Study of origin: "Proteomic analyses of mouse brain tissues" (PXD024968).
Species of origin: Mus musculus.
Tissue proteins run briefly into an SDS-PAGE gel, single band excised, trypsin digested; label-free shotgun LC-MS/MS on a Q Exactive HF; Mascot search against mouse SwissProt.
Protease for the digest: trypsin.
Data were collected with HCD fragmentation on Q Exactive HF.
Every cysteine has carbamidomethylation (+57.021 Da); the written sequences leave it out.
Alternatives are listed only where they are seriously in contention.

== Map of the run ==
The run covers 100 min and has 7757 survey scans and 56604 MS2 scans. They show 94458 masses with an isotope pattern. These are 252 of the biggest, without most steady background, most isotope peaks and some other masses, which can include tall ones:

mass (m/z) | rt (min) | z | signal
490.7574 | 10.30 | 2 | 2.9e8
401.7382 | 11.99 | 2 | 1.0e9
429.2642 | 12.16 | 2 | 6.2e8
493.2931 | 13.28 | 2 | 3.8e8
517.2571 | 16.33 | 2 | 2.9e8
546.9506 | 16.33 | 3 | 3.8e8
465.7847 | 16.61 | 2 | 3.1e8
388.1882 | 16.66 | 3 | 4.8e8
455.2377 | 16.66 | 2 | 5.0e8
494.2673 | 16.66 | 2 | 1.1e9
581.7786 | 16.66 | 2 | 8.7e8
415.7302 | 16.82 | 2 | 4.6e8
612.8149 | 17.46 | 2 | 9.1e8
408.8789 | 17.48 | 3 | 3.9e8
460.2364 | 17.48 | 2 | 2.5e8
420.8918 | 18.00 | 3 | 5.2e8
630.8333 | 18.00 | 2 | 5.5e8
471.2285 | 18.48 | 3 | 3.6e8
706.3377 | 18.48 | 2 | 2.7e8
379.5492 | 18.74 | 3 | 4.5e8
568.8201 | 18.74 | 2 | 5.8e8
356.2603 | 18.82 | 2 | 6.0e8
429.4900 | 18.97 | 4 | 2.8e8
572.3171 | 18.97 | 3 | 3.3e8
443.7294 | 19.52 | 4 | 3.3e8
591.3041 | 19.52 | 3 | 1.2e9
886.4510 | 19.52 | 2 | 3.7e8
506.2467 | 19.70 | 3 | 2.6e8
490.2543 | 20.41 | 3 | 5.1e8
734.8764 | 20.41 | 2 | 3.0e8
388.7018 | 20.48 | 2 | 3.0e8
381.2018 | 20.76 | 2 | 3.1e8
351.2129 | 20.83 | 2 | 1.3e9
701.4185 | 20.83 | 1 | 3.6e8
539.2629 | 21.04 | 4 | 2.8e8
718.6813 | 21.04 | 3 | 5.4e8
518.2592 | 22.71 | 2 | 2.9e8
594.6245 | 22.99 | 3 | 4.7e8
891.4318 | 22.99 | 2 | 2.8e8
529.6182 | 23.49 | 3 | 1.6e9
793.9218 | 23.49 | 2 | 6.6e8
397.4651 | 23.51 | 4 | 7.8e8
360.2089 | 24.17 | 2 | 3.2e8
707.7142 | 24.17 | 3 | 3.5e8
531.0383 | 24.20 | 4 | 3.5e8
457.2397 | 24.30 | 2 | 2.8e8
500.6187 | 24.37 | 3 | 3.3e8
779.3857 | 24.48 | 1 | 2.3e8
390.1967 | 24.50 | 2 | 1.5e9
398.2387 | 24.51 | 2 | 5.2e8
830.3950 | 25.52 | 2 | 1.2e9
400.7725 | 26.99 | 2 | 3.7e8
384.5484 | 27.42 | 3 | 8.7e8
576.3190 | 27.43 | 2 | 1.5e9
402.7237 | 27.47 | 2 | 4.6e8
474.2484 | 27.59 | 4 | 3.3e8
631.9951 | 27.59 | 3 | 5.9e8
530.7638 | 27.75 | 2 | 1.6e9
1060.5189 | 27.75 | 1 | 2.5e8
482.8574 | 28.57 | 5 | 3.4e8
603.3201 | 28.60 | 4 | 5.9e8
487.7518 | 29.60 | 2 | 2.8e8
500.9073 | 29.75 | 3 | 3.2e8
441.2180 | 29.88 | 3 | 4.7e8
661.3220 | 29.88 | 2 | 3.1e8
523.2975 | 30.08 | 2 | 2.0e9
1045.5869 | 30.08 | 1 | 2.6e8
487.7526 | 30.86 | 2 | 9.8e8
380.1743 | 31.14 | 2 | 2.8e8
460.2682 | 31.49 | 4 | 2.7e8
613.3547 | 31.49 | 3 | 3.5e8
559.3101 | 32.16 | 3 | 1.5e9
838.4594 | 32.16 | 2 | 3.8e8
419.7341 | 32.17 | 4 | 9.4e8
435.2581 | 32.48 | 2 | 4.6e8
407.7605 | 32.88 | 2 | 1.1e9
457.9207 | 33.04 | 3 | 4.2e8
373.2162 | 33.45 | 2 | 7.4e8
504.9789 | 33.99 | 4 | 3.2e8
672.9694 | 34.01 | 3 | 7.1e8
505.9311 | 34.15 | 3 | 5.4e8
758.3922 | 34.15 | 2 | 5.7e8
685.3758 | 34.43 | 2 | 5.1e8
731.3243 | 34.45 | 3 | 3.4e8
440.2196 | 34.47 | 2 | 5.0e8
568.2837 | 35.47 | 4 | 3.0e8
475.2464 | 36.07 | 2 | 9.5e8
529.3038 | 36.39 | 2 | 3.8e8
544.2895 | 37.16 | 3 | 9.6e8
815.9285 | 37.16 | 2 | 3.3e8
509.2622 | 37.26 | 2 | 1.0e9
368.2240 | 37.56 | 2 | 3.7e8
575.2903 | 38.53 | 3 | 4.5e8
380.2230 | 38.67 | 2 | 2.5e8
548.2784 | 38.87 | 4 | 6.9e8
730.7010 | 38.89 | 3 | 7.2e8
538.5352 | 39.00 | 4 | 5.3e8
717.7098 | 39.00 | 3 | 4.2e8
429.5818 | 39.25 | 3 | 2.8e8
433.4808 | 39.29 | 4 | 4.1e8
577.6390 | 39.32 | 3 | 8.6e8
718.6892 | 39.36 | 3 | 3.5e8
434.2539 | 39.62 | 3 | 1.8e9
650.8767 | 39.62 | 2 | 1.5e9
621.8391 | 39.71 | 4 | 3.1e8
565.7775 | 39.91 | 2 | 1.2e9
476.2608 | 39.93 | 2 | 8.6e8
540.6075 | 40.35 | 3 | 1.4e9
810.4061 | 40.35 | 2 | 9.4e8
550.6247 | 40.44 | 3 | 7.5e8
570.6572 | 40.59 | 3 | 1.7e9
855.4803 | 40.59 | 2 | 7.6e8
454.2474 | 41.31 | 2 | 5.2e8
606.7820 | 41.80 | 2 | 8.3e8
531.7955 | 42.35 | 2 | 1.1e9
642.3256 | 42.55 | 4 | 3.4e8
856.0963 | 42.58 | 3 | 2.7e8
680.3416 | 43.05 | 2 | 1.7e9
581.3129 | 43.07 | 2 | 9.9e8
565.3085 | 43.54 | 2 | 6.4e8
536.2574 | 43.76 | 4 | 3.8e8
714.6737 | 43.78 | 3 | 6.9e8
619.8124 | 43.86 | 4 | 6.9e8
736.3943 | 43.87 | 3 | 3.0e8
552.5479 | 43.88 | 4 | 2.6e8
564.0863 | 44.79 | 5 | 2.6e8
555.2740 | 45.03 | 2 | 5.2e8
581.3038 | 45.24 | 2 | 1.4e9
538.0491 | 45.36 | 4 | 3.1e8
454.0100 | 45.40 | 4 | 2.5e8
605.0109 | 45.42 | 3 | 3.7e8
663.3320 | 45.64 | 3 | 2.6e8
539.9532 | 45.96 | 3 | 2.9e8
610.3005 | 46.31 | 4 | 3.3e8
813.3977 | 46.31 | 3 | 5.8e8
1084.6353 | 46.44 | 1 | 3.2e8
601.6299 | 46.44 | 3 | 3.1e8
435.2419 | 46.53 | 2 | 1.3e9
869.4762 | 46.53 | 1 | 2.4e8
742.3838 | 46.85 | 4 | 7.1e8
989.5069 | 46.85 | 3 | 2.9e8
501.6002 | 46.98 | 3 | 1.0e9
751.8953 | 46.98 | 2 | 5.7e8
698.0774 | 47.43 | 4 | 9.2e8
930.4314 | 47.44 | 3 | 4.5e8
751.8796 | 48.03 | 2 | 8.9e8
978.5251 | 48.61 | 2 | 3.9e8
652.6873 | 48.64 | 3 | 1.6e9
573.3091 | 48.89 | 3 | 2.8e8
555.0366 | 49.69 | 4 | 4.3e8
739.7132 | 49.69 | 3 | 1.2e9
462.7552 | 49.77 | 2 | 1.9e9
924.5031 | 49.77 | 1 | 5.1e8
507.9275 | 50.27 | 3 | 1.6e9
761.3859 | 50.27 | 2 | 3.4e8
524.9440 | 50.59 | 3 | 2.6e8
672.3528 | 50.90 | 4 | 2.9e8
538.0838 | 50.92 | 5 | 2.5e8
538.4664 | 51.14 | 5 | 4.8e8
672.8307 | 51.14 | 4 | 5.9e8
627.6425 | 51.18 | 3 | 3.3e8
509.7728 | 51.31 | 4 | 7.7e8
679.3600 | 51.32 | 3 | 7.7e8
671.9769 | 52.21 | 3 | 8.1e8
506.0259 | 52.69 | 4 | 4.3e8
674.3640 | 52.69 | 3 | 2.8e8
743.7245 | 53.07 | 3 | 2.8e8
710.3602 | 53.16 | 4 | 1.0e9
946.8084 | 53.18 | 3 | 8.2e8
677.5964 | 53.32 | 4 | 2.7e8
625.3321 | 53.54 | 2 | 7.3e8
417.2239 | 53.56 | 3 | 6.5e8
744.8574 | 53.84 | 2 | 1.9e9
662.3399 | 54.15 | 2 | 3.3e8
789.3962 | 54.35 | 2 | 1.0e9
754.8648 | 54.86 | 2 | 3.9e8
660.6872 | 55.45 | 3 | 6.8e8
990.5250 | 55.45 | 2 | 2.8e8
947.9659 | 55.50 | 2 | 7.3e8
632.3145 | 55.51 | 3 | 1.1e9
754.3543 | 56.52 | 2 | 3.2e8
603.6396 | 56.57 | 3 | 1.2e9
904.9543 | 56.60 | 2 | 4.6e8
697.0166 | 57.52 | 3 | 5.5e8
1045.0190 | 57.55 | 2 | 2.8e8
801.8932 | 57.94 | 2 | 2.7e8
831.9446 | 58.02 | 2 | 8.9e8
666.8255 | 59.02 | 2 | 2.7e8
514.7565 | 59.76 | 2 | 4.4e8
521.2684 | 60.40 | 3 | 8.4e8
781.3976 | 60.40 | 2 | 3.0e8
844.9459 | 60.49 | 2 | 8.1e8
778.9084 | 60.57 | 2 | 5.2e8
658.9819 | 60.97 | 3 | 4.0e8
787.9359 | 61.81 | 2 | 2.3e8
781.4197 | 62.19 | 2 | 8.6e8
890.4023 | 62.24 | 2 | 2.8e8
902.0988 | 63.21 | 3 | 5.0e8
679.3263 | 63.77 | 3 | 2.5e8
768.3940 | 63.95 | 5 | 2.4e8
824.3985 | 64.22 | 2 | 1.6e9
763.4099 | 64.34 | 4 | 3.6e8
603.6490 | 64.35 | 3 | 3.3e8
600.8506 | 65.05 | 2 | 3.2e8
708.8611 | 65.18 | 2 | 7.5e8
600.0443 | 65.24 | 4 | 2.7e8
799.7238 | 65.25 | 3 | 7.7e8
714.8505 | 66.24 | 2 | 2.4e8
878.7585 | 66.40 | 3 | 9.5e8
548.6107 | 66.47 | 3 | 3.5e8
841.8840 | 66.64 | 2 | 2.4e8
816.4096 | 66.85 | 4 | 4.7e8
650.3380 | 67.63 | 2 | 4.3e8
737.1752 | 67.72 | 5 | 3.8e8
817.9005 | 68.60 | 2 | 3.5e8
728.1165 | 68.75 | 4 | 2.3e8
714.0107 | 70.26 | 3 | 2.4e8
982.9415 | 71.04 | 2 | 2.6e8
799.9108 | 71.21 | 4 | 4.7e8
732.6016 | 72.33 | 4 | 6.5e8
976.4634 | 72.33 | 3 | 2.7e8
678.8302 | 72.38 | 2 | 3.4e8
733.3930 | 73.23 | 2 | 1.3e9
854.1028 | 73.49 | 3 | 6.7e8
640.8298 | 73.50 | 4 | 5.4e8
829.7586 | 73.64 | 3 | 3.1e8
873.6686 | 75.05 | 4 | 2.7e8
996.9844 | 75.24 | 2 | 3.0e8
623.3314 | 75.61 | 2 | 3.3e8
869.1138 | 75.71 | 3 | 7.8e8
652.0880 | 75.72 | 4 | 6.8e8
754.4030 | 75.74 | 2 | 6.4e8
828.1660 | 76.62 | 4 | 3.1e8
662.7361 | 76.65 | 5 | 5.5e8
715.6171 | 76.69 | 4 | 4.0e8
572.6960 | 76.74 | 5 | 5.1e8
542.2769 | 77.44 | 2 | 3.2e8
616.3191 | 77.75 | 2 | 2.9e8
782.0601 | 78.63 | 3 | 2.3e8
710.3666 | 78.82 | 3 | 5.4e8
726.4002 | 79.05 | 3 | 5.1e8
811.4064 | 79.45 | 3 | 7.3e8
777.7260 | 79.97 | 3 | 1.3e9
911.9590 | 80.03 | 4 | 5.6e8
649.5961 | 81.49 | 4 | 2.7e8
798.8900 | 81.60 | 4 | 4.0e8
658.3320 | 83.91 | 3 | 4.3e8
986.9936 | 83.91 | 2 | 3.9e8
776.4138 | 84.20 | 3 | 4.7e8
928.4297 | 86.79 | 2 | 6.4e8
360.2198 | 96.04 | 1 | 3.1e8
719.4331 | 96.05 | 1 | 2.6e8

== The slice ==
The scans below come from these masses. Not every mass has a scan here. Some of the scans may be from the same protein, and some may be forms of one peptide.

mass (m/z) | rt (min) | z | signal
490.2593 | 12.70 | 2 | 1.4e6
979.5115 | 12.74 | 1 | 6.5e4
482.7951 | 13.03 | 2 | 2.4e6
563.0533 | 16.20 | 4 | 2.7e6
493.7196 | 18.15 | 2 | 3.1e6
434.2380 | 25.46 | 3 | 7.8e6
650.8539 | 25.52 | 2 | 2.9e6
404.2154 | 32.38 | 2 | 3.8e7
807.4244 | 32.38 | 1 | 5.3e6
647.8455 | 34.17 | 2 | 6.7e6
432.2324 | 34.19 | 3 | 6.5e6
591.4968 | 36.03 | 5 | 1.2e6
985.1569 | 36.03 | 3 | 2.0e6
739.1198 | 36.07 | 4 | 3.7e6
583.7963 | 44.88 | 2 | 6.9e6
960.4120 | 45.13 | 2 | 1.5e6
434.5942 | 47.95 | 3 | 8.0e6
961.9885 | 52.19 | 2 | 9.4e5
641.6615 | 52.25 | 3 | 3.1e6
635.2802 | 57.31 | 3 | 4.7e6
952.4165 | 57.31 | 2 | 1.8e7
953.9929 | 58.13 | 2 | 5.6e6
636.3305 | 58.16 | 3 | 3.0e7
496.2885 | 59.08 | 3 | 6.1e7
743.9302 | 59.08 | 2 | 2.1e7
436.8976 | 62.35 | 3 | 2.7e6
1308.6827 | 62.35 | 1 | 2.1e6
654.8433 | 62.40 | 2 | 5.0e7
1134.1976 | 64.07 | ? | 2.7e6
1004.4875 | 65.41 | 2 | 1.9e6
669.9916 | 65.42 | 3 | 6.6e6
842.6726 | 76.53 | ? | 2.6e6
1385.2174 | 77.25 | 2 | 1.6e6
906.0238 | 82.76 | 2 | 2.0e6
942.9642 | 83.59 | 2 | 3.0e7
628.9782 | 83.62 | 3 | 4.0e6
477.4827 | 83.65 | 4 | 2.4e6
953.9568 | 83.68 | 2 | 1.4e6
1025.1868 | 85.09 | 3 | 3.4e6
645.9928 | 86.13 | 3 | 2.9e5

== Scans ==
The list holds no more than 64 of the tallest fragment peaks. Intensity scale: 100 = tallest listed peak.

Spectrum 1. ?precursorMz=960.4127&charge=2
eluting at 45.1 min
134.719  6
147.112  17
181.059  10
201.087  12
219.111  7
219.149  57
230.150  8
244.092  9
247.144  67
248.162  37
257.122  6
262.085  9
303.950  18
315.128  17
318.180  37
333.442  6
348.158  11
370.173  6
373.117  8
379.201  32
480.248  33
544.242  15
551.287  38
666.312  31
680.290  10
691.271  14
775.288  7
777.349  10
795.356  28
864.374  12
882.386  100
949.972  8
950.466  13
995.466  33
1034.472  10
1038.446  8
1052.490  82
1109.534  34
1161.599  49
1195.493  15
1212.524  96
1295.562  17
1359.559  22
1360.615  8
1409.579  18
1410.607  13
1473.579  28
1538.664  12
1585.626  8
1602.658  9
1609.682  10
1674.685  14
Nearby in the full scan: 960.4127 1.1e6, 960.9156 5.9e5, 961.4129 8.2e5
Peak annotations: 882.386 = y8; 1212.524 = y11; 1052.490 = y10; 247.144 = b2; 219.149 = a2; 551.287 = y5; 248.162 = y2; 318.180 = b3; 480.248 = y4; 995.466 = y9; 379.201 = y3; 666.312 = y6; 795.356 = y7; 1359.559 = y12; 1295.562 = y12-CH4SO; 315.128 = int AEN; 147.112 = y1; 544.242 = b5-NH3; 1195.493 = y11-NH3; 691.271 = b6-NH3; 864.374 = y8-H2O; 201.087 = int AE; 348.158 = int FAE; 1034.472 = y10-H2O; 1609.682 = y15-CH4SO; 777.349 = y7-H2O; 680.290 = y12²⁺; 1602.658 = y14; 262.085 = int NM[+15.9949]; 244.092 = int EN; 1585.626 = y14-NH3; 1038.446 = b9; 230.150 = y2-H2O; 219.111 = int FA
Best match: VFAENM[+15.9949]CGLSEDATMTK
Est. probability: 0.99

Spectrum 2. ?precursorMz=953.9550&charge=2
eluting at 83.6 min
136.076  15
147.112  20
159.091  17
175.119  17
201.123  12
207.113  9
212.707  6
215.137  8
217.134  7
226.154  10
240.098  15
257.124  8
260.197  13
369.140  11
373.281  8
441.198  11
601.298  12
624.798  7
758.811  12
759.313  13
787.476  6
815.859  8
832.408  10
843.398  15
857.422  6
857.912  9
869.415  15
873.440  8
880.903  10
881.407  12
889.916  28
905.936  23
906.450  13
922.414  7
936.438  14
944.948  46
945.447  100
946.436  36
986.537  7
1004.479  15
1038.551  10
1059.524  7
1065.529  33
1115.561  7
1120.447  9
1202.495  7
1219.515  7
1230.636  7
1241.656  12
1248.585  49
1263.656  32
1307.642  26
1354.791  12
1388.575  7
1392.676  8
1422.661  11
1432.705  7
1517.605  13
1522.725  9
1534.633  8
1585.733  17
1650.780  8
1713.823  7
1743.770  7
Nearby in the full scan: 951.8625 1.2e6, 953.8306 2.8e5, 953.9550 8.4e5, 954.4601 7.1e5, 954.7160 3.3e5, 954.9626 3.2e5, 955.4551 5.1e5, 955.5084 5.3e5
Peak annotations: 945.447 = parent-NH3²⁺; 944.948 = parent-H2O²⁺; 1263.656 = y10; 889.916 = y14²⁺; 147.112 = y1; 159.091 = W immonium; 240.098 = b2-NH3; 1517.605 = b12-NH3; 260.197 = y2; 881.407 = y14-NH3²⁺; 369.140 = b3-NH3; 1120.447 = b9; 1650.780 = y13; 257.124 = b2; 373.281 = y3; 1534.633 = b12; 1392.676 = y11; 1388.575 = b11-NH3; 1202.495 = b10-NH3; 1743.770 = b14-NH3; 1219.515 = b10; 787.476 = y6
Best match: QQEEEPEIDVWELLK with a sodium ion in place of a proton (+21.982 Da); the site is not settled
Est. probability: 0.90

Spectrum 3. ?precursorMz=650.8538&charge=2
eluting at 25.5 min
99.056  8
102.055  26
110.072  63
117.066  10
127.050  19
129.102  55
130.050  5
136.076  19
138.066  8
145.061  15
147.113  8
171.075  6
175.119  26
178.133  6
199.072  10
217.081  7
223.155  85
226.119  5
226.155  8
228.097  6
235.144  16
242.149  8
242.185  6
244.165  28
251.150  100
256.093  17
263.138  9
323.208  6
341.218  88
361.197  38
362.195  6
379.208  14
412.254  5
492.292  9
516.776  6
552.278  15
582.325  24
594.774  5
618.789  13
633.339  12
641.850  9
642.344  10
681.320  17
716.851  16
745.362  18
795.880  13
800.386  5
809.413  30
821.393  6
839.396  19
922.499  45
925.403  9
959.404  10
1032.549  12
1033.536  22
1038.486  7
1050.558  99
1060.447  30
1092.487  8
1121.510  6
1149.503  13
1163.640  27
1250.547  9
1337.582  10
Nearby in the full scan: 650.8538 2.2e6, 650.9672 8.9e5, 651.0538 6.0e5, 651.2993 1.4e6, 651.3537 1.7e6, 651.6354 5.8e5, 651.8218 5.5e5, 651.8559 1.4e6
Peak annotations: 251.150 = b2; 1050.558 = y8; 223.155 = a2; 110.072 = H immonium; 922.499 = y7; 361.197 = b3-H2O; 809.413 = y6; 1163.640 = y9; 102.055 = E immonium; 175.119 = y1; 582.325 = y9²⁺; 1033.536 = y8-NH3; 681.320 = y5; 552.278 = y4; 379.208 = b3; 1032.549 = y8-H2O; 642.344 = parent-NH3²⁺; 641.850 = parent-H2O²⁺; 492.292 = b4; 242.149 = int LQ; 242.185 = int LK; 516.776 = y8-H2O²⁺
Best match: HLQLKETFER
Est. probability: 0.99

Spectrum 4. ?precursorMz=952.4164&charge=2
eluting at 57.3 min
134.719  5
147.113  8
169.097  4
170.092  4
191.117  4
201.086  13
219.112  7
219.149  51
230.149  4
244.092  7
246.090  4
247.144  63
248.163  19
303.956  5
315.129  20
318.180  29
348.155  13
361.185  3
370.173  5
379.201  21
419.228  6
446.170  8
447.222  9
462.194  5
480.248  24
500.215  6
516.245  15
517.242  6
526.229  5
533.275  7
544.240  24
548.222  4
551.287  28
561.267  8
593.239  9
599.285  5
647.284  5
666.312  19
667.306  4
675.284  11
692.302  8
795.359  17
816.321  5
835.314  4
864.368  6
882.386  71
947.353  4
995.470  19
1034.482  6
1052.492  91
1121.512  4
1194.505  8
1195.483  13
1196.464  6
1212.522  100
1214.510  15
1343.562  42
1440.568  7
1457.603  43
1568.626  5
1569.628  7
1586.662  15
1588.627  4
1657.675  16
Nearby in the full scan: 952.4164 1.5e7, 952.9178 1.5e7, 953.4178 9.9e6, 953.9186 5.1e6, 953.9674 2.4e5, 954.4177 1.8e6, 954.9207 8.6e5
Compared with scan 1, the neutral mass is about 15.99 Da lighter. The peaks in common include that scan's y4, y5, y6, y7, y8, y9, y10 and y11. Shifted by that mass: scan 1's y12 to 1343.562, y14 to 1586.662.
Peak annotations: 1212.522 = y11; 1052.492 = y10; 882.386 = y8; 247.144 = b2; 219.149 = a2; 1457.603 = y13; 1343.562 = y12; 318.180 = b3; 551.287 = y5; 480.248 = y4; 544.240 = b5-NH3; 379.201 = y3; 315.129 = int AEN; 666.312 = y6; 995.470 = y9; 248.163 = y2; 795.359 = y7; 1657.675 = y15; 1586.662 = y14; 201.086 = int AE; 348.155 = int FAE; 675.284 = b6-NH3; 447.222 = b4; 1194.505 = y11-H2O; 692.302 = b6; 446.170 = int AENM; 561.267 = b5; 147.113 = y1; 244.092 = int EN; 219.112 = int FA; 1440.568 = y13-NH3; 1569.628 = y14-NH3; 533.275 = y5-H2O; 864.368 = y8-H2O; 419.228 = a4; 1034.482 = y10-H2O; 1568.626 = y14-H2O; 230.149 = y2-H2O; 191.117 = int FA-CO; 246.090 = int NM; 835.314 = b7-NH3
Best match: VFAENMCGLSEDATMTK
Est. probability: 0.99

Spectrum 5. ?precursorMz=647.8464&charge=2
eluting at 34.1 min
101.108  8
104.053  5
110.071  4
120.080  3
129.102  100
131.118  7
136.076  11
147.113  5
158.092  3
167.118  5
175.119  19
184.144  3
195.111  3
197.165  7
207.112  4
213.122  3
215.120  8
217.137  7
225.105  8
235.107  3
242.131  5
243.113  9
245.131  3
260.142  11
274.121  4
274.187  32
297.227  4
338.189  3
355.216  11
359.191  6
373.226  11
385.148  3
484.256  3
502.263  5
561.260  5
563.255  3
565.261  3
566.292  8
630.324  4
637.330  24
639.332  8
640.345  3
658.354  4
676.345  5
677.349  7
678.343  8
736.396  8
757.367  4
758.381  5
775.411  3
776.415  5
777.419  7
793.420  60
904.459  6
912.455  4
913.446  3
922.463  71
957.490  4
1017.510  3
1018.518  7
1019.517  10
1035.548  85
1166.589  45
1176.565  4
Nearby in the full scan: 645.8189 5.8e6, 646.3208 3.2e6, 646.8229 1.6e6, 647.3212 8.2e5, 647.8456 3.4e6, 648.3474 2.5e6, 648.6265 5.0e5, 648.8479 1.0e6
Peak annotations: 1035.548 = y9; 922.463 = y8; 793.420 = y7; 1166.589 = y10; 274.187 = y2; 637.330 = y5; 175.119 = y1; 373.226 = b3; 136.076 = Y immonium; 260.142 = b2; 355.216 = b3-H2O; 243.113 = b2-NH3; 566.292 = y4; 736.396 = y6; 101.108 = a1; 639.332 = parent-NH3²⁺; 1018.518 = y9-NH3; 217.137 = int MI-CO; 904.459 = y8-H2O; 242.131 = b2-H2O; 104.053 = M immonium; 502.263 = b4; 658.354 = b6; 207.112 = int AY-CO; 245.131 = int MI; 775.411 = y7-H2O; 158.092 = y1-NH3; 235.107 = int AY; 484.256 = b4-H2O; 640.345 = b6-H2O
Best match: KMIEGVAYEVR
Est. probability: 0.99

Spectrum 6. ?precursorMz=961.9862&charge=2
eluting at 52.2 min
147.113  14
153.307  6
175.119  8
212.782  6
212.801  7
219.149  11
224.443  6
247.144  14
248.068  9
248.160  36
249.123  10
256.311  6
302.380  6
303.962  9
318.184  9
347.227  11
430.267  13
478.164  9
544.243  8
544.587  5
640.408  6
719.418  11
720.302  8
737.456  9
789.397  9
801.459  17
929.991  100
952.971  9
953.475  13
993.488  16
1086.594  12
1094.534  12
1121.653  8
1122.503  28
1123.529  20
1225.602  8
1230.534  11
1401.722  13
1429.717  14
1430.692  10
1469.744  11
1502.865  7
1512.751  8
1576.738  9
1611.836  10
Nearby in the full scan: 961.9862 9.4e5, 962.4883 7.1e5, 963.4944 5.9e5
Peak annotations: 929.991 = parent-CH4SO²⁺; 248.160 = y2; 1122.503 = b9; 801.459 = y7; 993.488 = b8; 147.113 = y1; 1429.717 = b12; 953.475 = parent-NH3²⁺; 430.267 = y4-CH4SO; 1401.722 = a12; 1086.594 = y9; 1094.534 = a9; 347.227 = y3; 952.971 = parent-H2O²⁺; 248.068 = b2; 737.456 = y7-CH4SO; 478.164 = b4; 1576.738 = b13; 720.302 = b6-H2O; 1512.751 = b13-CH4SO
Best match: CSTELFVREPPIM[+15.9949]VTK
Est. probability: 0.99

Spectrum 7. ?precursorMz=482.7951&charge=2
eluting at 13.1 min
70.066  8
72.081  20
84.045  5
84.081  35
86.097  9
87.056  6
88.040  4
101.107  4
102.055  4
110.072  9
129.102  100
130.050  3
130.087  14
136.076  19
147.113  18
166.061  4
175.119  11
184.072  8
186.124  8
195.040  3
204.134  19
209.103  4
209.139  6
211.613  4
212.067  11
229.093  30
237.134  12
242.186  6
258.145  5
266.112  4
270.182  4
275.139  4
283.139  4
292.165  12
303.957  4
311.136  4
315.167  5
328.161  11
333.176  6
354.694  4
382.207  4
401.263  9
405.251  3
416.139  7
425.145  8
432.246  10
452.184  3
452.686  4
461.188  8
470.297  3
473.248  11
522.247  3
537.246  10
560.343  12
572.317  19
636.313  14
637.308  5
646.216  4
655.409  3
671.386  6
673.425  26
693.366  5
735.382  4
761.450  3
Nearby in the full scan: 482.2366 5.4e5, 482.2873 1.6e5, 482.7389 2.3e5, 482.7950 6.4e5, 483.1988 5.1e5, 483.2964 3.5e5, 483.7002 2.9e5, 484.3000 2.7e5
Peak annotations: 129.102 = y1-H2O; 84.081 = K-NH3 immonium; 673.425 = y6; 72.081 = V immonium; 136.076 = Y immonium; 204.134 = y2; 147.113 = y1; 130.087 = y1-NH3; 560.343 = y5; 292.165 = b2; 432.246 = y4; 401.263 = y7²⁺; 86.097 = L/I immonium; 186.124 = y2-H2O; 333.176 = y3; 315.167 = y3-H2O; 84.045 = E-H2O immonium; 275.139 = b2-NH3; 102.055 = E immonium; 101.107 = K immonium; 405.251 = b3; 761.450 = b6; 470.297 = int IKVE; 655.409 = y6-H2O
Best match: YKIKVEGK
Est. probability: 0.99

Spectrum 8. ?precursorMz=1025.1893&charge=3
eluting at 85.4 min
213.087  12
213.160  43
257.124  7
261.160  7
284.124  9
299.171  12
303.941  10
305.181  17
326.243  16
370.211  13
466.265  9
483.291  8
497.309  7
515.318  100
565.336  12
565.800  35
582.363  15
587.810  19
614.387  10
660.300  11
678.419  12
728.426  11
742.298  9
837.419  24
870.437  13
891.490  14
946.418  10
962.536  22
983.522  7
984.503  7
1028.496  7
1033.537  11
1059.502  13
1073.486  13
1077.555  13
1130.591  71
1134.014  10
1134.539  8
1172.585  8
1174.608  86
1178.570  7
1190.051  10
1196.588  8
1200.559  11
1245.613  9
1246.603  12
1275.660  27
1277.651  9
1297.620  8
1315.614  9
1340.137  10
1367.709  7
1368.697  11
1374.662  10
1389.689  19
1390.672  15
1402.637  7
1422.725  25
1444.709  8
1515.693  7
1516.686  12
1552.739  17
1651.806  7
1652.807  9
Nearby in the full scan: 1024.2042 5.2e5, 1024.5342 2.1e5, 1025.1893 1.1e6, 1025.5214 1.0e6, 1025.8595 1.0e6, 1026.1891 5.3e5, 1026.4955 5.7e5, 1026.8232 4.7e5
Peak annotations: 515.318 = y5; 1174.608 = y11; 213.160 = b2; 1275.660 = y12; 1422.725 = y13; 962.536 = y9; 1389.689 = b13; 587.810 = y11²⁺; 1552.739 = b14; 305.181 = y3; 326.243 = b3; 582.363 = b6; 891.490 = y8; 370.211 = int IANA; 1077.555 = y10; 565.336 = b6-NH3; 299.171 = int IAN; 1246.603 = y22²⁺; 213.087 = int PD; 678.419 = b7-NH3; 728.426 = y7; 660.300 = int PDAYNV; 614.387 = y6; 1190.051 = y21²⁺; 1374.662 = y25²⁺; 284.124 = int PDA; 1652.807 = b15 iso1; 497.309 = y5-H2O; 1651.806 = b15; 257.124 = int ANA
Best match: LVIANALIEDEGEYVFTPDAYNVPLSAK, carrying a sodium ion in place of a proton (+21.982 Da) at an undetermined site
Est. probability: 0.90

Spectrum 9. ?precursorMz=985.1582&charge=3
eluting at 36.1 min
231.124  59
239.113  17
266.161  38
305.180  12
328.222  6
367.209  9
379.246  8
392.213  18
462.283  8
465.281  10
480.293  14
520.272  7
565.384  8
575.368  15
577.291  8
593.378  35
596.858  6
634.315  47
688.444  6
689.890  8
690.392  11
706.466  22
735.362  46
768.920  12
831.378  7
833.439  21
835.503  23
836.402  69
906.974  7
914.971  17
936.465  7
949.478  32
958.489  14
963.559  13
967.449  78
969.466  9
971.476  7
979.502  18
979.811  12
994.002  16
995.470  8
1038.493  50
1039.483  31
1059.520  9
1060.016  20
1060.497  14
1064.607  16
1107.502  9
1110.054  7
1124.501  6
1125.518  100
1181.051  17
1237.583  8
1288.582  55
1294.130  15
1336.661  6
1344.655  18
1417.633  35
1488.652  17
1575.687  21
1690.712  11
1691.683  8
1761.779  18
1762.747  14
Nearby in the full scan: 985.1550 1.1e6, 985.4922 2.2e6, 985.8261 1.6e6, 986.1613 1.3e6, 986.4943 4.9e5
Peak annotations: 1125.518 = y12; 967.449 = y10; 836.402 = y9; 1288.582 = y13; 1038.493 = y11; 634.315 = y7; 735.362 = y8; 266.161 = b2; 593.378 = b5; 1417.633 = y14; 949.478 = b18-H2O²⁺; 835.503 = b7; 706.466 = b6; 833.439 = b16²⁺; 1575.687 = y16; 1060.016 = b20²⁺ iso1; 1344.655 = y27²⁺; 392.213 = y4; 1761.779 = y18; 1181.051 = y24²⁺; 239.113 = int HT; 1488.652 = y15; 914.971 = b17²⁺; 994.002 = b19²⁺; 1064.607 = b10; 575.368 = b5-H2O; 1294.130 = y26²⁺; 958.489 = b18²⁺; 480.293 = b4; 963.559 = b9; 305.180 = y3; 768.920 = b15²⁺; 1690.712 = y17; 690.392 = b13²⁺ iso1; 465.281 = int HTLI; 367.209 = b3; 1107.502 = y12-H2O; 1059.520 = b20²⁺; 462.283 = b4-H2O; 577.291 = y6; 565.384 = a5; 1237.583 = y25²⁺; 689.890 = b13²⁺; 520.272 = y5; 1110.054 = b21²⁺; 328.222 = int TLI; 1124.501 = y23²⁺; 596.858 = b11²⁺; 688.444 = b6-H2O
Best match: KHTLIIEGATKADSAEYSAMTTGGQSSAK
Est. probability: 0.98

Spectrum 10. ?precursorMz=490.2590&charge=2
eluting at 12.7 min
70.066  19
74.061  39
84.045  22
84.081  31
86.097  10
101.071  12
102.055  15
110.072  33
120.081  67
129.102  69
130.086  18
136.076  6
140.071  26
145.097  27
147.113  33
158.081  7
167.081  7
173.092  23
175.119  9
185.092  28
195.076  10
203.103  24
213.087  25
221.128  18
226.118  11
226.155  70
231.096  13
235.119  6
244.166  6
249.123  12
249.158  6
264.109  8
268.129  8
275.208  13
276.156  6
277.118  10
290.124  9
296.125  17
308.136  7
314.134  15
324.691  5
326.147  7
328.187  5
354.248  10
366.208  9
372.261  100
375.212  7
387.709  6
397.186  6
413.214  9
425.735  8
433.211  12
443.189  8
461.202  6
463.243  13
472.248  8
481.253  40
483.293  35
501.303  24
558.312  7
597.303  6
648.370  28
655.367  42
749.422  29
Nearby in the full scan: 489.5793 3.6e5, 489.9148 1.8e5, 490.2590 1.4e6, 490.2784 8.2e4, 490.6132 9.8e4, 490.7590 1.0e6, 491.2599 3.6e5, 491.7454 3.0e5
Peak annotations: 372.261 = y3; 226.155 = int PK; 129.102 = y1-H2O; 120.081 = F immonium; 481.253 = parent-H2O²⁺; 74.061 = T immonium; 483.293 = y4-H2O; 147.113 = y1; 84.081 = K-NH3 immonium; 749.422 = y6; 648.370 = y5; 213.087 = b2-H2O; 203.103 = a2; 501.303 = y4; 84.045 = E-H2O immonium; 70.066 = P immonium; 221.128 = int TF-CO; 130.086 = y1-NH3; 314.134 = b3-H2O; 102.055 = a1; 275.208 = y2; 231.096 = b2; 249.123 = int TF; 277.118 = int FE; 354.248 = y3-H2O; 366.208 = y6-H2O²⁺; 425.735 = y7²⁺; 375.212 = y6²⁺; 461.202 = b4-H2O; 324.691 = y5²⁺
Best match: ETTFEPKK
Est. probability: 0.99

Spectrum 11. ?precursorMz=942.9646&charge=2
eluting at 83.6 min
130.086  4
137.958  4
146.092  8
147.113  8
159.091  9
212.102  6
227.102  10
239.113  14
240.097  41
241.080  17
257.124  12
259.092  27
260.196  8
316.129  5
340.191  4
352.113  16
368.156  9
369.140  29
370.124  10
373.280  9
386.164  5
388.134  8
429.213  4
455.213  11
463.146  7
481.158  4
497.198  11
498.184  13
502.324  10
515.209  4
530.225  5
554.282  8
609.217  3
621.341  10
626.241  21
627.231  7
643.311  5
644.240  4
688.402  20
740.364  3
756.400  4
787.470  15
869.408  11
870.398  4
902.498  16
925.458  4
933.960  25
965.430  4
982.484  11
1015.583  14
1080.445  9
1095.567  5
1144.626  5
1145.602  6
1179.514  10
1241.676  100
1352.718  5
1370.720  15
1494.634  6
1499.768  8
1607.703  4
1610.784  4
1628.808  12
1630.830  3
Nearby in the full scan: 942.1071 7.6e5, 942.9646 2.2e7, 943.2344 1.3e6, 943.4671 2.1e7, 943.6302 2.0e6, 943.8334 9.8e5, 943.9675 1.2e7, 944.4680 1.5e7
Against scan 2, the neutral mass is about 21.98 Da lighter. Shared peaks include scan 2's b2, y1, y2, y3 and y6. Moved by the same mass: scan 2's y10 to 1241.676, y11 to 1370.720, y13 to 1628.808.
Peak annotations: 1241.676 = y10; 240.097 = b2-NH3; 369.140 = b3-NH3; 259.092 = int EE; 933.960 = parent-H2O²⁺; 626.241 = b5-H2O; 688.402 = y5; 241.080 = int EE-H2O; 902.498 = y7; 787.470 = y6; 1370.720 = y11; 1015.583 = y8; 239.113 = b2-H2O; 498.184 = b4-NH3; 1628.808 = y13; 257.124 = b2; 497.198 = b4-H2O; 455.213 = int PEID; 502.324 = y4; 1179.514 = b10-H2O; 370.124 = int EEE-H2O; 621.341 = y10²⁺; 227.102 = int EP; 368.156 = b3-H2O; 1080.445 = b9-H2O; 373.280 = y3; 159.091 = W immonium; 260.196 = y2; 1499.768 = y12; 388.134 = int EEE; 147.113 = y1; 554.282 = int PEIDV; 627.231 = b5-NH3; 1494.634 = b12-H2O; 316.129 = int WE; 530.225 = int DVWE; 1144.626 = y9; 1352.718 = y11-H2O; 386.164 = b3; 130.086 = y1-NH3; 1610.784 = y13-H2O; 429.213 = int WEL; 515.209 = b4; 740.364 = int PEIDVW
Best match: QQEEEPEIDVWELLK
Est. probability: 0.99

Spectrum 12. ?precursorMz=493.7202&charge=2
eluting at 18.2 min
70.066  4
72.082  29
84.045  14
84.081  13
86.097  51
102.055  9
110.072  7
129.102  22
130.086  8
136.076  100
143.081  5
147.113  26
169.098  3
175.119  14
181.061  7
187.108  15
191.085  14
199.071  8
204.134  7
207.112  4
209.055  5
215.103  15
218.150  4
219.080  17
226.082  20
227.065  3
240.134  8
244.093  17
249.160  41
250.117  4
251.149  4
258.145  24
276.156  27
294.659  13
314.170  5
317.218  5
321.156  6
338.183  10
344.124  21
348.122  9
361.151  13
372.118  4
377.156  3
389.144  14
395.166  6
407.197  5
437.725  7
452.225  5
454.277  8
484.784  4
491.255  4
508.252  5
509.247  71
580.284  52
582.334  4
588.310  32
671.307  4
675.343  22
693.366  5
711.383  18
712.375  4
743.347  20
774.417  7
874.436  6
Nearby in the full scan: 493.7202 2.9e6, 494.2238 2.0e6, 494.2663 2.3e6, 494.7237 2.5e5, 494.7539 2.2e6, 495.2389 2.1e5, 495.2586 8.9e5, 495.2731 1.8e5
Peak annotations: 136.076 = Y immonium; 509.247 = y4; 580.284 = y5; 743.347 = y6; 226.082 = b2-H2O; 244.093 = b2; 175.119 = y1; 389.144 = b3-H2O; 84.045 = E-H2O immonium; 338.183 = y2; 102.055 = a1; 321.156 = y2-NH3; 452.225 = y3; 227.065 = b2-NH3
Best match: ENYAGNYR
Est. probability: 0.99
Looks chimeric with: LYEQHLGK [z=2] - 147.113 = y1; 204.134 = y2; 317.218 = y3; 454.277 = y4; 582.334 = y5; 711.383 = y6

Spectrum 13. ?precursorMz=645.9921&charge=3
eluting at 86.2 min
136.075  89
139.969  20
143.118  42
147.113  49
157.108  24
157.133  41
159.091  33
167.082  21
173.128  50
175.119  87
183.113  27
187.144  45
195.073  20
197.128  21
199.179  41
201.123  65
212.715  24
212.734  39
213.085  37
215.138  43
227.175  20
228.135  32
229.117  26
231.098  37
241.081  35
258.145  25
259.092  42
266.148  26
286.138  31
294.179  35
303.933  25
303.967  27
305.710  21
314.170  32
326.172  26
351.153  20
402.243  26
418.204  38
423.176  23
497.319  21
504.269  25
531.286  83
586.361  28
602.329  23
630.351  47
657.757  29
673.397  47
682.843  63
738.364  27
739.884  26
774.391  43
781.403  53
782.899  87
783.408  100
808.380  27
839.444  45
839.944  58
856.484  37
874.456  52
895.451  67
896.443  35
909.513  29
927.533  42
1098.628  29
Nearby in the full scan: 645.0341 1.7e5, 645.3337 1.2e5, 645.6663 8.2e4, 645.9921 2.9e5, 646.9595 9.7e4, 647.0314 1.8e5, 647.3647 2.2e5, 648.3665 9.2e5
Peak annotations: 783.408 = y13²⁺ iso1; 782.899 = y13²⁺; 175.119 = y1; 531.286 = y4; 895.451 = y15-NH3²⁺; 682.843 = y11²⁺; 839.944 = y14²⁺ iso1; 630.351 = y5; 839.444 = y14²⁺; 774.391 = y13-NH3²⁺; 259.092 = b2; 418.204 = y3; 231.098 = a2; 241.081 = b2-H2O; 266.148 = y4²⁺; 157.108 = y1-H2O
Best match: EEISLLEDLNQVIENR, carrying a sodium ion in place of a proton (+21.982 Da) at an undetermined site
Est. probability: 0.40

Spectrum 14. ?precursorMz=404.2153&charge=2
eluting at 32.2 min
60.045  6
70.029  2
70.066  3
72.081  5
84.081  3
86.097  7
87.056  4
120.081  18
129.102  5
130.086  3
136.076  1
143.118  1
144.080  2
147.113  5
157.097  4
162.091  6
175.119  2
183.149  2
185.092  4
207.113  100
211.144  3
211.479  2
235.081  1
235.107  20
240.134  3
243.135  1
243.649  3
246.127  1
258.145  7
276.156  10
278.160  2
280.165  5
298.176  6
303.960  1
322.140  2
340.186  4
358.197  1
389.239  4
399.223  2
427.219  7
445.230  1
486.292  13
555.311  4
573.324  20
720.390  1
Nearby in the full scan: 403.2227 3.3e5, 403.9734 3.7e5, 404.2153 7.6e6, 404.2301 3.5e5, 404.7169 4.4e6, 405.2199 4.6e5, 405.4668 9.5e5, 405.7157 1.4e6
Peak annotations: 207.113 = a2; 573.324 = y5; 235.107 = b2; 120.081 = F immonium; 486.292 = y4; 276.156 = y2; 86.097 = L/I immonium; 427.219 = int SPLE; 258.145 = y2-H2O; 60.045 = a1; 298.176 = int SPL; 129.102 = y1-H2O; 147.113 = y1; 280.165 = int SPL-H2O; 389.239 = y3; 555.311 = y5-H2O; 185.092 = int SP; 340.186 = int PLE; 157.097 = int SP-CO; 211.144 = int PL; 243.649 = y4²⁺; 70.066 = P immonium; 84.081 = K-NH3 immonium; 130.086 = y1-NH3; 183.149 = int PL-CO; 278.160 = y5-H2O²⁺; 322.140 = b3; 243.135 = int LE; 720.390 = y6
Best match: SFSPLEK
Est. probability: 0.99

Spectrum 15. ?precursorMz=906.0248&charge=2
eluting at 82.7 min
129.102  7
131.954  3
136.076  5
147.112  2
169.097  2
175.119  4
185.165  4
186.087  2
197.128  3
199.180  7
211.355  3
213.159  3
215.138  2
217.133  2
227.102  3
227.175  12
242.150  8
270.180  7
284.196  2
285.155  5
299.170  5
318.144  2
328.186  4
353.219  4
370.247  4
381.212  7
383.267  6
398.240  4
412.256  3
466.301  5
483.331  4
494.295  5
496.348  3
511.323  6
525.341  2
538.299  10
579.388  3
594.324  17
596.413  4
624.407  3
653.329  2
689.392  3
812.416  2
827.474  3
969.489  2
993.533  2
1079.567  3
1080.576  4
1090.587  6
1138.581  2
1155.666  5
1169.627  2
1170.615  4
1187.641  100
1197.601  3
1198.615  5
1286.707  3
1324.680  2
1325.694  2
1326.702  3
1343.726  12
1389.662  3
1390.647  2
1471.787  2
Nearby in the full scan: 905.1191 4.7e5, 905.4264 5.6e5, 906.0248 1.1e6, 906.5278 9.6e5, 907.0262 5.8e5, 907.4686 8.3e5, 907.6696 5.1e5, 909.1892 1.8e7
Peak annotations: 1187.641 = y10; 594.324 = y10²⁺; 227.175 = b2; 1343.726 = y12; 538.299 = y4; 242.150 = int LQ; 199.180 = a2; 1090.587 = y9; 299.170 = int LQG; 136.076 = Y immonium; 285.155 = int QGV; 398.240 = int LQGV; 1170.615 = y10-NH3; 175.119 = y1; 596.413 = a6; 412.256 = int LLQG; 624.407 = b6; 1326.702 = y12-NH3; 1286.707 = y11; 197.128 = int VP; 186.087 = int QG; 1169.627 = y10-H2O; 653.329 = y5; 1471.787 = y13; 993.533 = y8; 525.341 = b5
Best match: LLLQGVPPNIIDSYLR
Est. probability: 0.99

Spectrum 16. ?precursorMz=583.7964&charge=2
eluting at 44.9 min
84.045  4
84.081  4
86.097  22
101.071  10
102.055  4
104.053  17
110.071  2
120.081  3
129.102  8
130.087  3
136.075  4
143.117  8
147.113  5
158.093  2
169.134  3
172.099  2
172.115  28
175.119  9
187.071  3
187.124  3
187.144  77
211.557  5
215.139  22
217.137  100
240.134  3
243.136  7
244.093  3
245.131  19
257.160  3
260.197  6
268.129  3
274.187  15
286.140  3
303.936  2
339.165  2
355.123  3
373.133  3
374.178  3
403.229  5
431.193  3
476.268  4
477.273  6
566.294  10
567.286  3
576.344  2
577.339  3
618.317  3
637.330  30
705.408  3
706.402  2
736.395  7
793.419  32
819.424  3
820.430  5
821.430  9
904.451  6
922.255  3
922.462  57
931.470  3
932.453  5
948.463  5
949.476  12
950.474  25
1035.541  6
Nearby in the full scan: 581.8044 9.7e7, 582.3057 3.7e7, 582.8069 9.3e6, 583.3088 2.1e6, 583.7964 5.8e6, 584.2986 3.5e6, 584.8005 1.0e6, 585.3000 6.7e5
Against scan 5, the neutral mass is about 128.10 Da lighter. The peaks in common include scan 5's y1, y2, y4, y5, y6, y7, y8 and y9. Shifted by that mass: that scan's b3 to 245.131 (b2 here).
Peak annotations: 217.137 = a2; 922.462 = y8; 793.419 = y7; 637.330 = y5; 86.097 = L/I immonium; 215.139 = int IE-CO; 245.131 = b2; 104.053 = M immonium; 274.187 = y2; 566.294 = y4; 175.119 = y1; 243.136 = int IE; 736.395 = y6; 904.451 = y8-H2O; 1035.541 = y9; 403.229 = y3; 102.055 = E immonium; 136.075 = Y immonium; 84.045 = E-H2O immonium; 268.129 = int EGV-H2O; 431.193 = b4; 187.071 = int EG; 286.140 = int EGV; 257.160 = y2-NH3; 374.178 = b3; 158.093 = y1-NH3
Best match: MIEGVAYEVR
Est. probability: 0.99

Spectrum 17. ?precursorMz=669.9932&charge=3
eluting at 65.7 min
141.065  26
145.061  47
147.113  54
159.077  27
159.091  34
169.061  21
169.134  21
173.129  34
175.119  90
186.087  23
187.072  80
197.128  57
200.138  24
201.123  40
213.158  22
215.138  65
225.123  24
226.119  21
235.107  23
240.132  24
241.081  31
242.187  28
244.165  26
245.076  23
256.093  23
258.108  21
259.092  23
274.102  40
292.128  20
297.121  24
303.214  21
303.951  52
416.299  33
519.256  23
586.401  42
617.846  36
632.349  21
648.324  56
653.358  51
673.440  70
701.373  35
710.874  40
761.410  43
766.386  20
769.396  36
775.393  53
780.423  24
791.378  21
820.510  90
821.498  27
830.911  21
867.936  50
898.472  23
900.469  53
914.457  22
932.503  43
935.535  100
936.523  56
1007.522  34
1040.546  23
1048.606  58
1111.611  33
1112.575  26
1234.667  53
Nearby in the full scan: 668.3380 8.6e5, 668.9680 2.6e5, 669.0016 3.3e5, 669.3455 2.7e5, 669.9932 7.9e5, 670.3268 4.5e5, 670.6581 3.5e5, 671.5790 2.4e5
Peak annotations: 935.535 = y8; 175.119 = y1; 820.510 = y7; 673.440 = y6; 1048.606 = y9; 1234.667 = y11; 775.393 = y14²⁺; 653.358 = y12²⁺; 867.936 = y16²⁺; 145.061 = b2; 586.401 = y5; 274.102 = b3; 710.874 = y13²⁺; 617.846 = y11²⁺; 416.299 = y3; 200.138 = y3-NH3²⁺; 256.093 = b3-H2O; 303.214 = y2; 830.911 = y15-NH3²⁺; 258.108 = int AGE; 766.386 = y14-H2O²⁺; 292.128 = int FSG
Best match: SGEGQEDAGELDFSGLLKR
Est. probability: 0.99

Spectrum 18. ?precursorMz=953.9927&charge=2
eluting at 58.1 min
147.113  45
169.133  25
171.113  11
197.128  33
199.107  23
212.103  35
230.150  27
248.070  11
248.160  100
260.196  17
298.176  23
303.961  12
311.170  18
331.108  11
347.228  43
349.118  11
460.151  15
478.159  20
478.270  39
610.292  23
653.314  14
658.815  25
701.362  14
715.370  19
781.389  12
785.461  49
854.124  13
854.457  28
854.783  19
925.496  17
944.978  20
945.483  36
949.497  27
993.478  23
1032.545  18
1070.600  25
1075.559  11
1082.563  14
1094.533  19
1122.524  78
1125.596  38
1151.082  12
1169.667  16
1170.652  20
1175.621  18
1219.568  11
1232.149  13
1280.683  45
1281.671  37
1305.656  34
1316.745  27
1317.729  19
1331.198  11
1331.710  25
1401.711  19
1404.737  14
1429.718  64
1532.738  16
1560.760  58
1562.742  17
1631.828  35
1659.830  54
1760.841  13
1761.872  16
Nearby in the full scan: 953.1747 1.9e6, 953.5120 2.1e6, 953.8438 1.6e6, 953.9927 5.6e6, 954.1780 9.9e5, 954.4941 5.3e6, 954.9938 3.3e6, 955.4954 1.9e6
Compared with scan 6, the neutral mass is about 15.99 Da lighter. Recurring here: scan 6's b2, b4, b8, b9, b12, y1, y2 and y3. Moved by the same mass: scan 6's b13 to 1560.760, y7 to 785.461, y9 to 1070.600.
Peak annotations: 248.160 = y2; 1122.524 = b9; 1429.718 = b12; 1560.760 = b13; 1659.830 = b14; 785.461 = y7; 147.113 = y1; 347.228 = y3; 478.270 = y4; 945.483 = parent-NH3²⁺; 1631.828 = a14; 1316.745 = y11; 230.150 = y2-H2O; 658.815 = b11²⁺; 1070.600 = y9; 610.292 = b10²⁺; 993.478 = b8; 944.978 = parent-H2O²⁺; 478.159 = b4; 1401.711 = a12; 715.370 = b12²⁺; 1094.533 = a9; 1169.667 = y10; 460.151 = b4-H2O; 1760.841 = b15; 1219.568 = b10; 349.118 = b3; 331.108 = b3-H2O; 248.070 = b2
Best match: CSTELFVREPPIMVTK
Est. probability: 0.99

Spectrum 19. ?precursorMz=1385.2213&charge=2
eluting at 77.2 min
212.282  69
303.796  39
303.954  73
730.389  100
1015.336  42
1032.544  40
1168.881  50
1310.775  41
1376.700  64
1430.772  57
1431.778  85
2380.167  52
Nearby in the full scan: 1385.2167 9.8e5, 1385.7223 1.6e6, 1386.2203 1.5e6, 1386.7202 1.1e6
Peak annotations: 730.389 = y7; 1431.778 = y13 iso1; 1376.700 = parent-NH3²⁺; 1430.772 = y13; 2380.167 = b21
Best match: QHEITDGEITSKPMVLFLGPWSVGK
Est. probability: 0.60

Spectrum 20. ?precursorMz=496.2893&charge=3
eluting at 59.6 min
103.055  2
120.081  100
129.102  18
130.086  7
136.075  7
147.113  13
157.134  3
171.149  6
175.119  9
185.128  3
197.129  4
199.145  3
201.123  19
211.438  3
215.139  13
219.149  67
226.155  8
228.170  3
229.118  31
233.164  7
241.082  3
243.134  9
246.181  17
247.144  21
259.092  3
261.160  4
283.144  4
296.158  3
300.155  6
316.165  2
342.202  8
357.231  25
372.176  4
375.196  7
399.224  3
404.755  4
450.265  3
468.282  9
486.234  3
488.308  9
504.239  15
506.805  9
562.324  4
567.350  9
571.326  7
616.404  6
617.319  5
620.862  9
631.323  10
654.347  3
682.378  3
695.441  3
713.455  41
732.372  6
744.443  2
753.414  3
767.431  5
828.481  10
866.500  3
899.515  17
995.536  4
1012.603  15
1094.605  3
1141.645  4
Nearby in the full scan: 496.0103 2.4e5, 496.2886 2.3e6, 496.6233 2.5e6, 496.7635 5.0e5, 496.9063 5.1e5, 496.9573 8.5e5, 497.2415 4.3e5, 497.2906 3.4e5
Peak annotations: 120.081 = F immonium; 219.149 = a2; 713.455 = y6; 229.118 = int VE; 357.231 = y6²⁺; 247.144 = b2; 201.123 = int VE-CO; 129.102 = y1-H2O; 899.515 = y8; 246.181 = y2; 1012.603 = y9; 147.113 = y1; 215.139 = int EL-CO; 828.481 = y7; 243.134 = int EL; 567.350 = int PKLEV; 620.862 = y11²⁺; 468.282 = int PKLE; 506.805 = y9²⁺; 488.308 = y4; 226.155 = int PK; 342.202 = int VEL; 130.086 = y1-NH3; 571.326 = y10²⁺; 171.149 = int VV-CO; 300.155 = int LAD; 616.404 = y5; 562.324 = y10-H2O²⁺; 1141.645 = y10; 157.134 = int LA-CO; 199.145 = int VV; 228.170 = y2-H2O; 695.441 = y6-H2O; 450.265 = y8²⁺; 185.128 = int LA
Best match: FVVELADPKLEVK
Est. probability: 0.99

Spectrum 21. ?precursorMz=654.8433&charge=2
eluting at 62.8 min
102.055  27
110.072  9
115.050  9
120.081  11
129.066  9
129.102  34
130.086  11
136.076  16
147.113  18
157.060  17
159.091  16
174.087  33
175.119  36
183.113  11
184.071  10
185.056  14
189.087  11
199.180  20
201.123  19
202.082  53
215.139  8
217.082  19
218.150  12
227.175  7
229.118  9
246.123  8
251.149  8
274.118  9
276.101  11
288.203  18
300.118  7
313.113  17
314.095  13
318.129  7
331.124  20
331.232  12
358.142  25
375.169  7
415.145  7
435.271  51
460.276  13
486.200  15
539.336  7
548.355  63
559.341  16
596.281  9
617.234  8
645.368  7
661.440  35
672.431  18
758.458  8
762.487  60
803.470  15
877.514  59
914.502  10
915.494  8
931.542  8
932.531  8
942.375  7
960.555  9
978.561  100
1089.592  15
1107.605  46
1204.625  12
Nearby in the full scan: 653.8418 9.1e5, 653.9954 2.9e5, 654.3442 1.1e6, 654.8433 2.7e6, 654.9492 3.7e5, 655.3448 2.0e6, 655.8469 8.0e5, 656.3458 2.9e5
Peak annotations: 978.561 = y8; 548.355 = y4; 762.487 = y6; 877.514 = y7; 202.082 = b2; 435.271 = y3; 1107.605 = y9; 175.119 = y1; 661.440 = y5; 174.087 = a2; 102.055 = E immonium; 199.180 = int II-CO; 331.124 = b3; 217.082 = int SE; 288.203 = y2; 313.113 = b3-H2O; 1089.592 = y9-H2O; 185.056 = b2-NH3; 314.095 = b3-NH3; 120.081 = F immonium; 189.087 = int SE-CO; 184.071 = b2-H2O; 960.555 = y8-H2O; 215.139 = int TI; 318.129 = int SET; 415.145 = b4-NH3; 227.175 = int II; 300.118 = int SET-H2O
Best match: NSETDTIIFIR
Est. probability: 0.99

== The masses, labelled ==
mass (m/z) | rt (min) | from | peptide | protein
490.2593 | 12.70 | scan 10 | ETTFEPKK | Mybpc1
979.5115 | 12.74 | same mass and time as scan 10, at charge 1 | ETTFEPKK | Mybpc1
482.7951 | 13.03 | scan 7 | YKIKVEGK | Mybpc1
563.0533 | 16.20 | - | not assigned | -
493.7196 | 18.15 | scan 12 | ENYAGNYR | Mybpc1
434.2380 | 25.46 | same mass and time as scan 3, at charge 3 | HLQLKETFER | Mybpc1
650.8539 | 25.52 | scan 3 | HLQLKETFER | Mybpc1
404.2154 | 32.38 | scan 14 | SFSPLEK | Srl
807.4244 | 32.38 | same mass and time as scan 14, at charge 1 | SFSPLEK | Srl
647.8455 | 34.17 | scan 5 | KMIEGVAYEVR | Mybpc1
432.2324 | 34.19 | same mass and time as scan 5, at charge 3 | KMIEGVAYEVR | Mybpc1
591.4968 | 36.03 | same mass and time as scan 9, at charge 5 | KHTLIIEGATKADSAEYSAMTTGGQSSAK | Mybpc1
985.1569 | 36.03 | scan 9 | KHTLIIEGATKADSAEYSAMTTGGQSSAK | Mybpc1
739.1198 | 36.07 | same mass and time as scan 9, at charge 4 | KHTLIIEGATKADSAEYSAMTTGGQSSAK | Mybpc1
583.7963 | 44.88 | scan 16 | MIEGVAYEVR | Mybpc1
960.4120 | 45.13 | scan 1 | VFAENM[+15.9949]CGLSEDATMTK | Mybpc1
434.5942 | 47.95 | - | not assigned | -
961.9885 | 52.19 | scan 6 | CSTELFVREPPIM[+15.9949]VTK | Mybpc1
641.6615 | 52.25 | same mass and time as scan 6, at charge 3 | CSTELFVREPPIM[+15.9949]VTK | Mybpc1
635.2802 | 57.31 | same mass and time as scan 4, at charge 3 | VFAENMCGLSEDATMTK | Mybpc1
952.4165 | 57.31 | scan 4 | VFAENMCGLSEDATMTK | Mybpc1
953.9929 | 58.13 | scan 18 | CSTELFVREPPIMVTK | Mybpc1
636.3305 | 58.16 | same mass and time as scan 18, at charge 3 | CSTELFVREPPIMVTK | Mybpc1
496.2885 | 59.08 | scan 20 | FVVELADPKLEVK | Mybpc1
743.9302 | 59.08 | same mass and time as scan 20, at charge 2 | FVVELADPKLEVK | Mybpc1
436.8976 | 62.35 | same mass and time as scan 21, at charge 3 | NSETDTIIFIR | Mybpc1
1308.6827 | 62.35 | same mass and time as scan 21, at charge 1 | NSETDTIIFIR | Mybpc1
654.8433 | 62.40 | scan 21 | NSETDTIIFIR | Mybpc1
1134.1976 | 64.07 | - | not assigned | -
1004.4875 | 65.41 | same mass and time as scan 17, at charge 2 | SGEGQEDAGELDFSGLLKR | Mybpc1
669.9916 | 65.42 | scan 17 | SGEGQEDAGELDFSGLLKR | Mybpc1
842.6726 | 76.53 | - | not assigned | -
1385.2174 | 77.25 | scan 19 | QHEITDGEITSKPMVLFLGPWSVGK (uncertain) | Srl, if the peptide is right
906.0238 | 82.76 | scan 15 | LLLQGVPPNIIDSYLR | Mybpc1
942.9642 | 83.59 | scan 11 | QQEEEPEIDVWELLK | Mybpc1
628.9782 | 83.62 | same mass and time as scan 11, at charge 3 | QQEEEPEIDVWELLK | Mybpc1
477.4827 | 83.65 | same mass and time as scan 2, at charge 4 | QQEEEPEIDVWELLK and a sodium ion in place of a proton (+21.982 Da), position not fixed by the fragments | Mybpc1
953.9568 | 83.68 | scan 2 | QQEEEPEIDVWELLK plus a sodium ion in place of a proton (+21.982 Da), site not determined | Mybpc1
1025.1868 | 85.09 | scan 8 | LVIANALIEDEGEYVFTPDAYNVPLSAK and a sodium ion in place of a proton (+21.982 Da), position not fixed by the fragments | Mybpc1
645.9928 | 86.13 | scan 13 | EEISLLEDLNQVIENR and a sodium ion in place of a proton (+21.982 Da), position not fixed by the fragments (only a guess) | Srl, if the peptide is right

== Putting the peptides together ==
- Scans 1, 2, 3, 4, 5, 6, 7, 8, 9, 10, 11, 12, 15, 16, 17, 18, 20 and 21: 15 peptides of Myosin-binding protein C, slow-type (Mybpc1, A0A571BEN1). These scans cover residues 96-105, 121-128, 165-183, 188-202, 259-271, 318-333, 376-412, 475-502, 663-680, 858-868, 974-990 and 1114-1129 of its 1139 residues.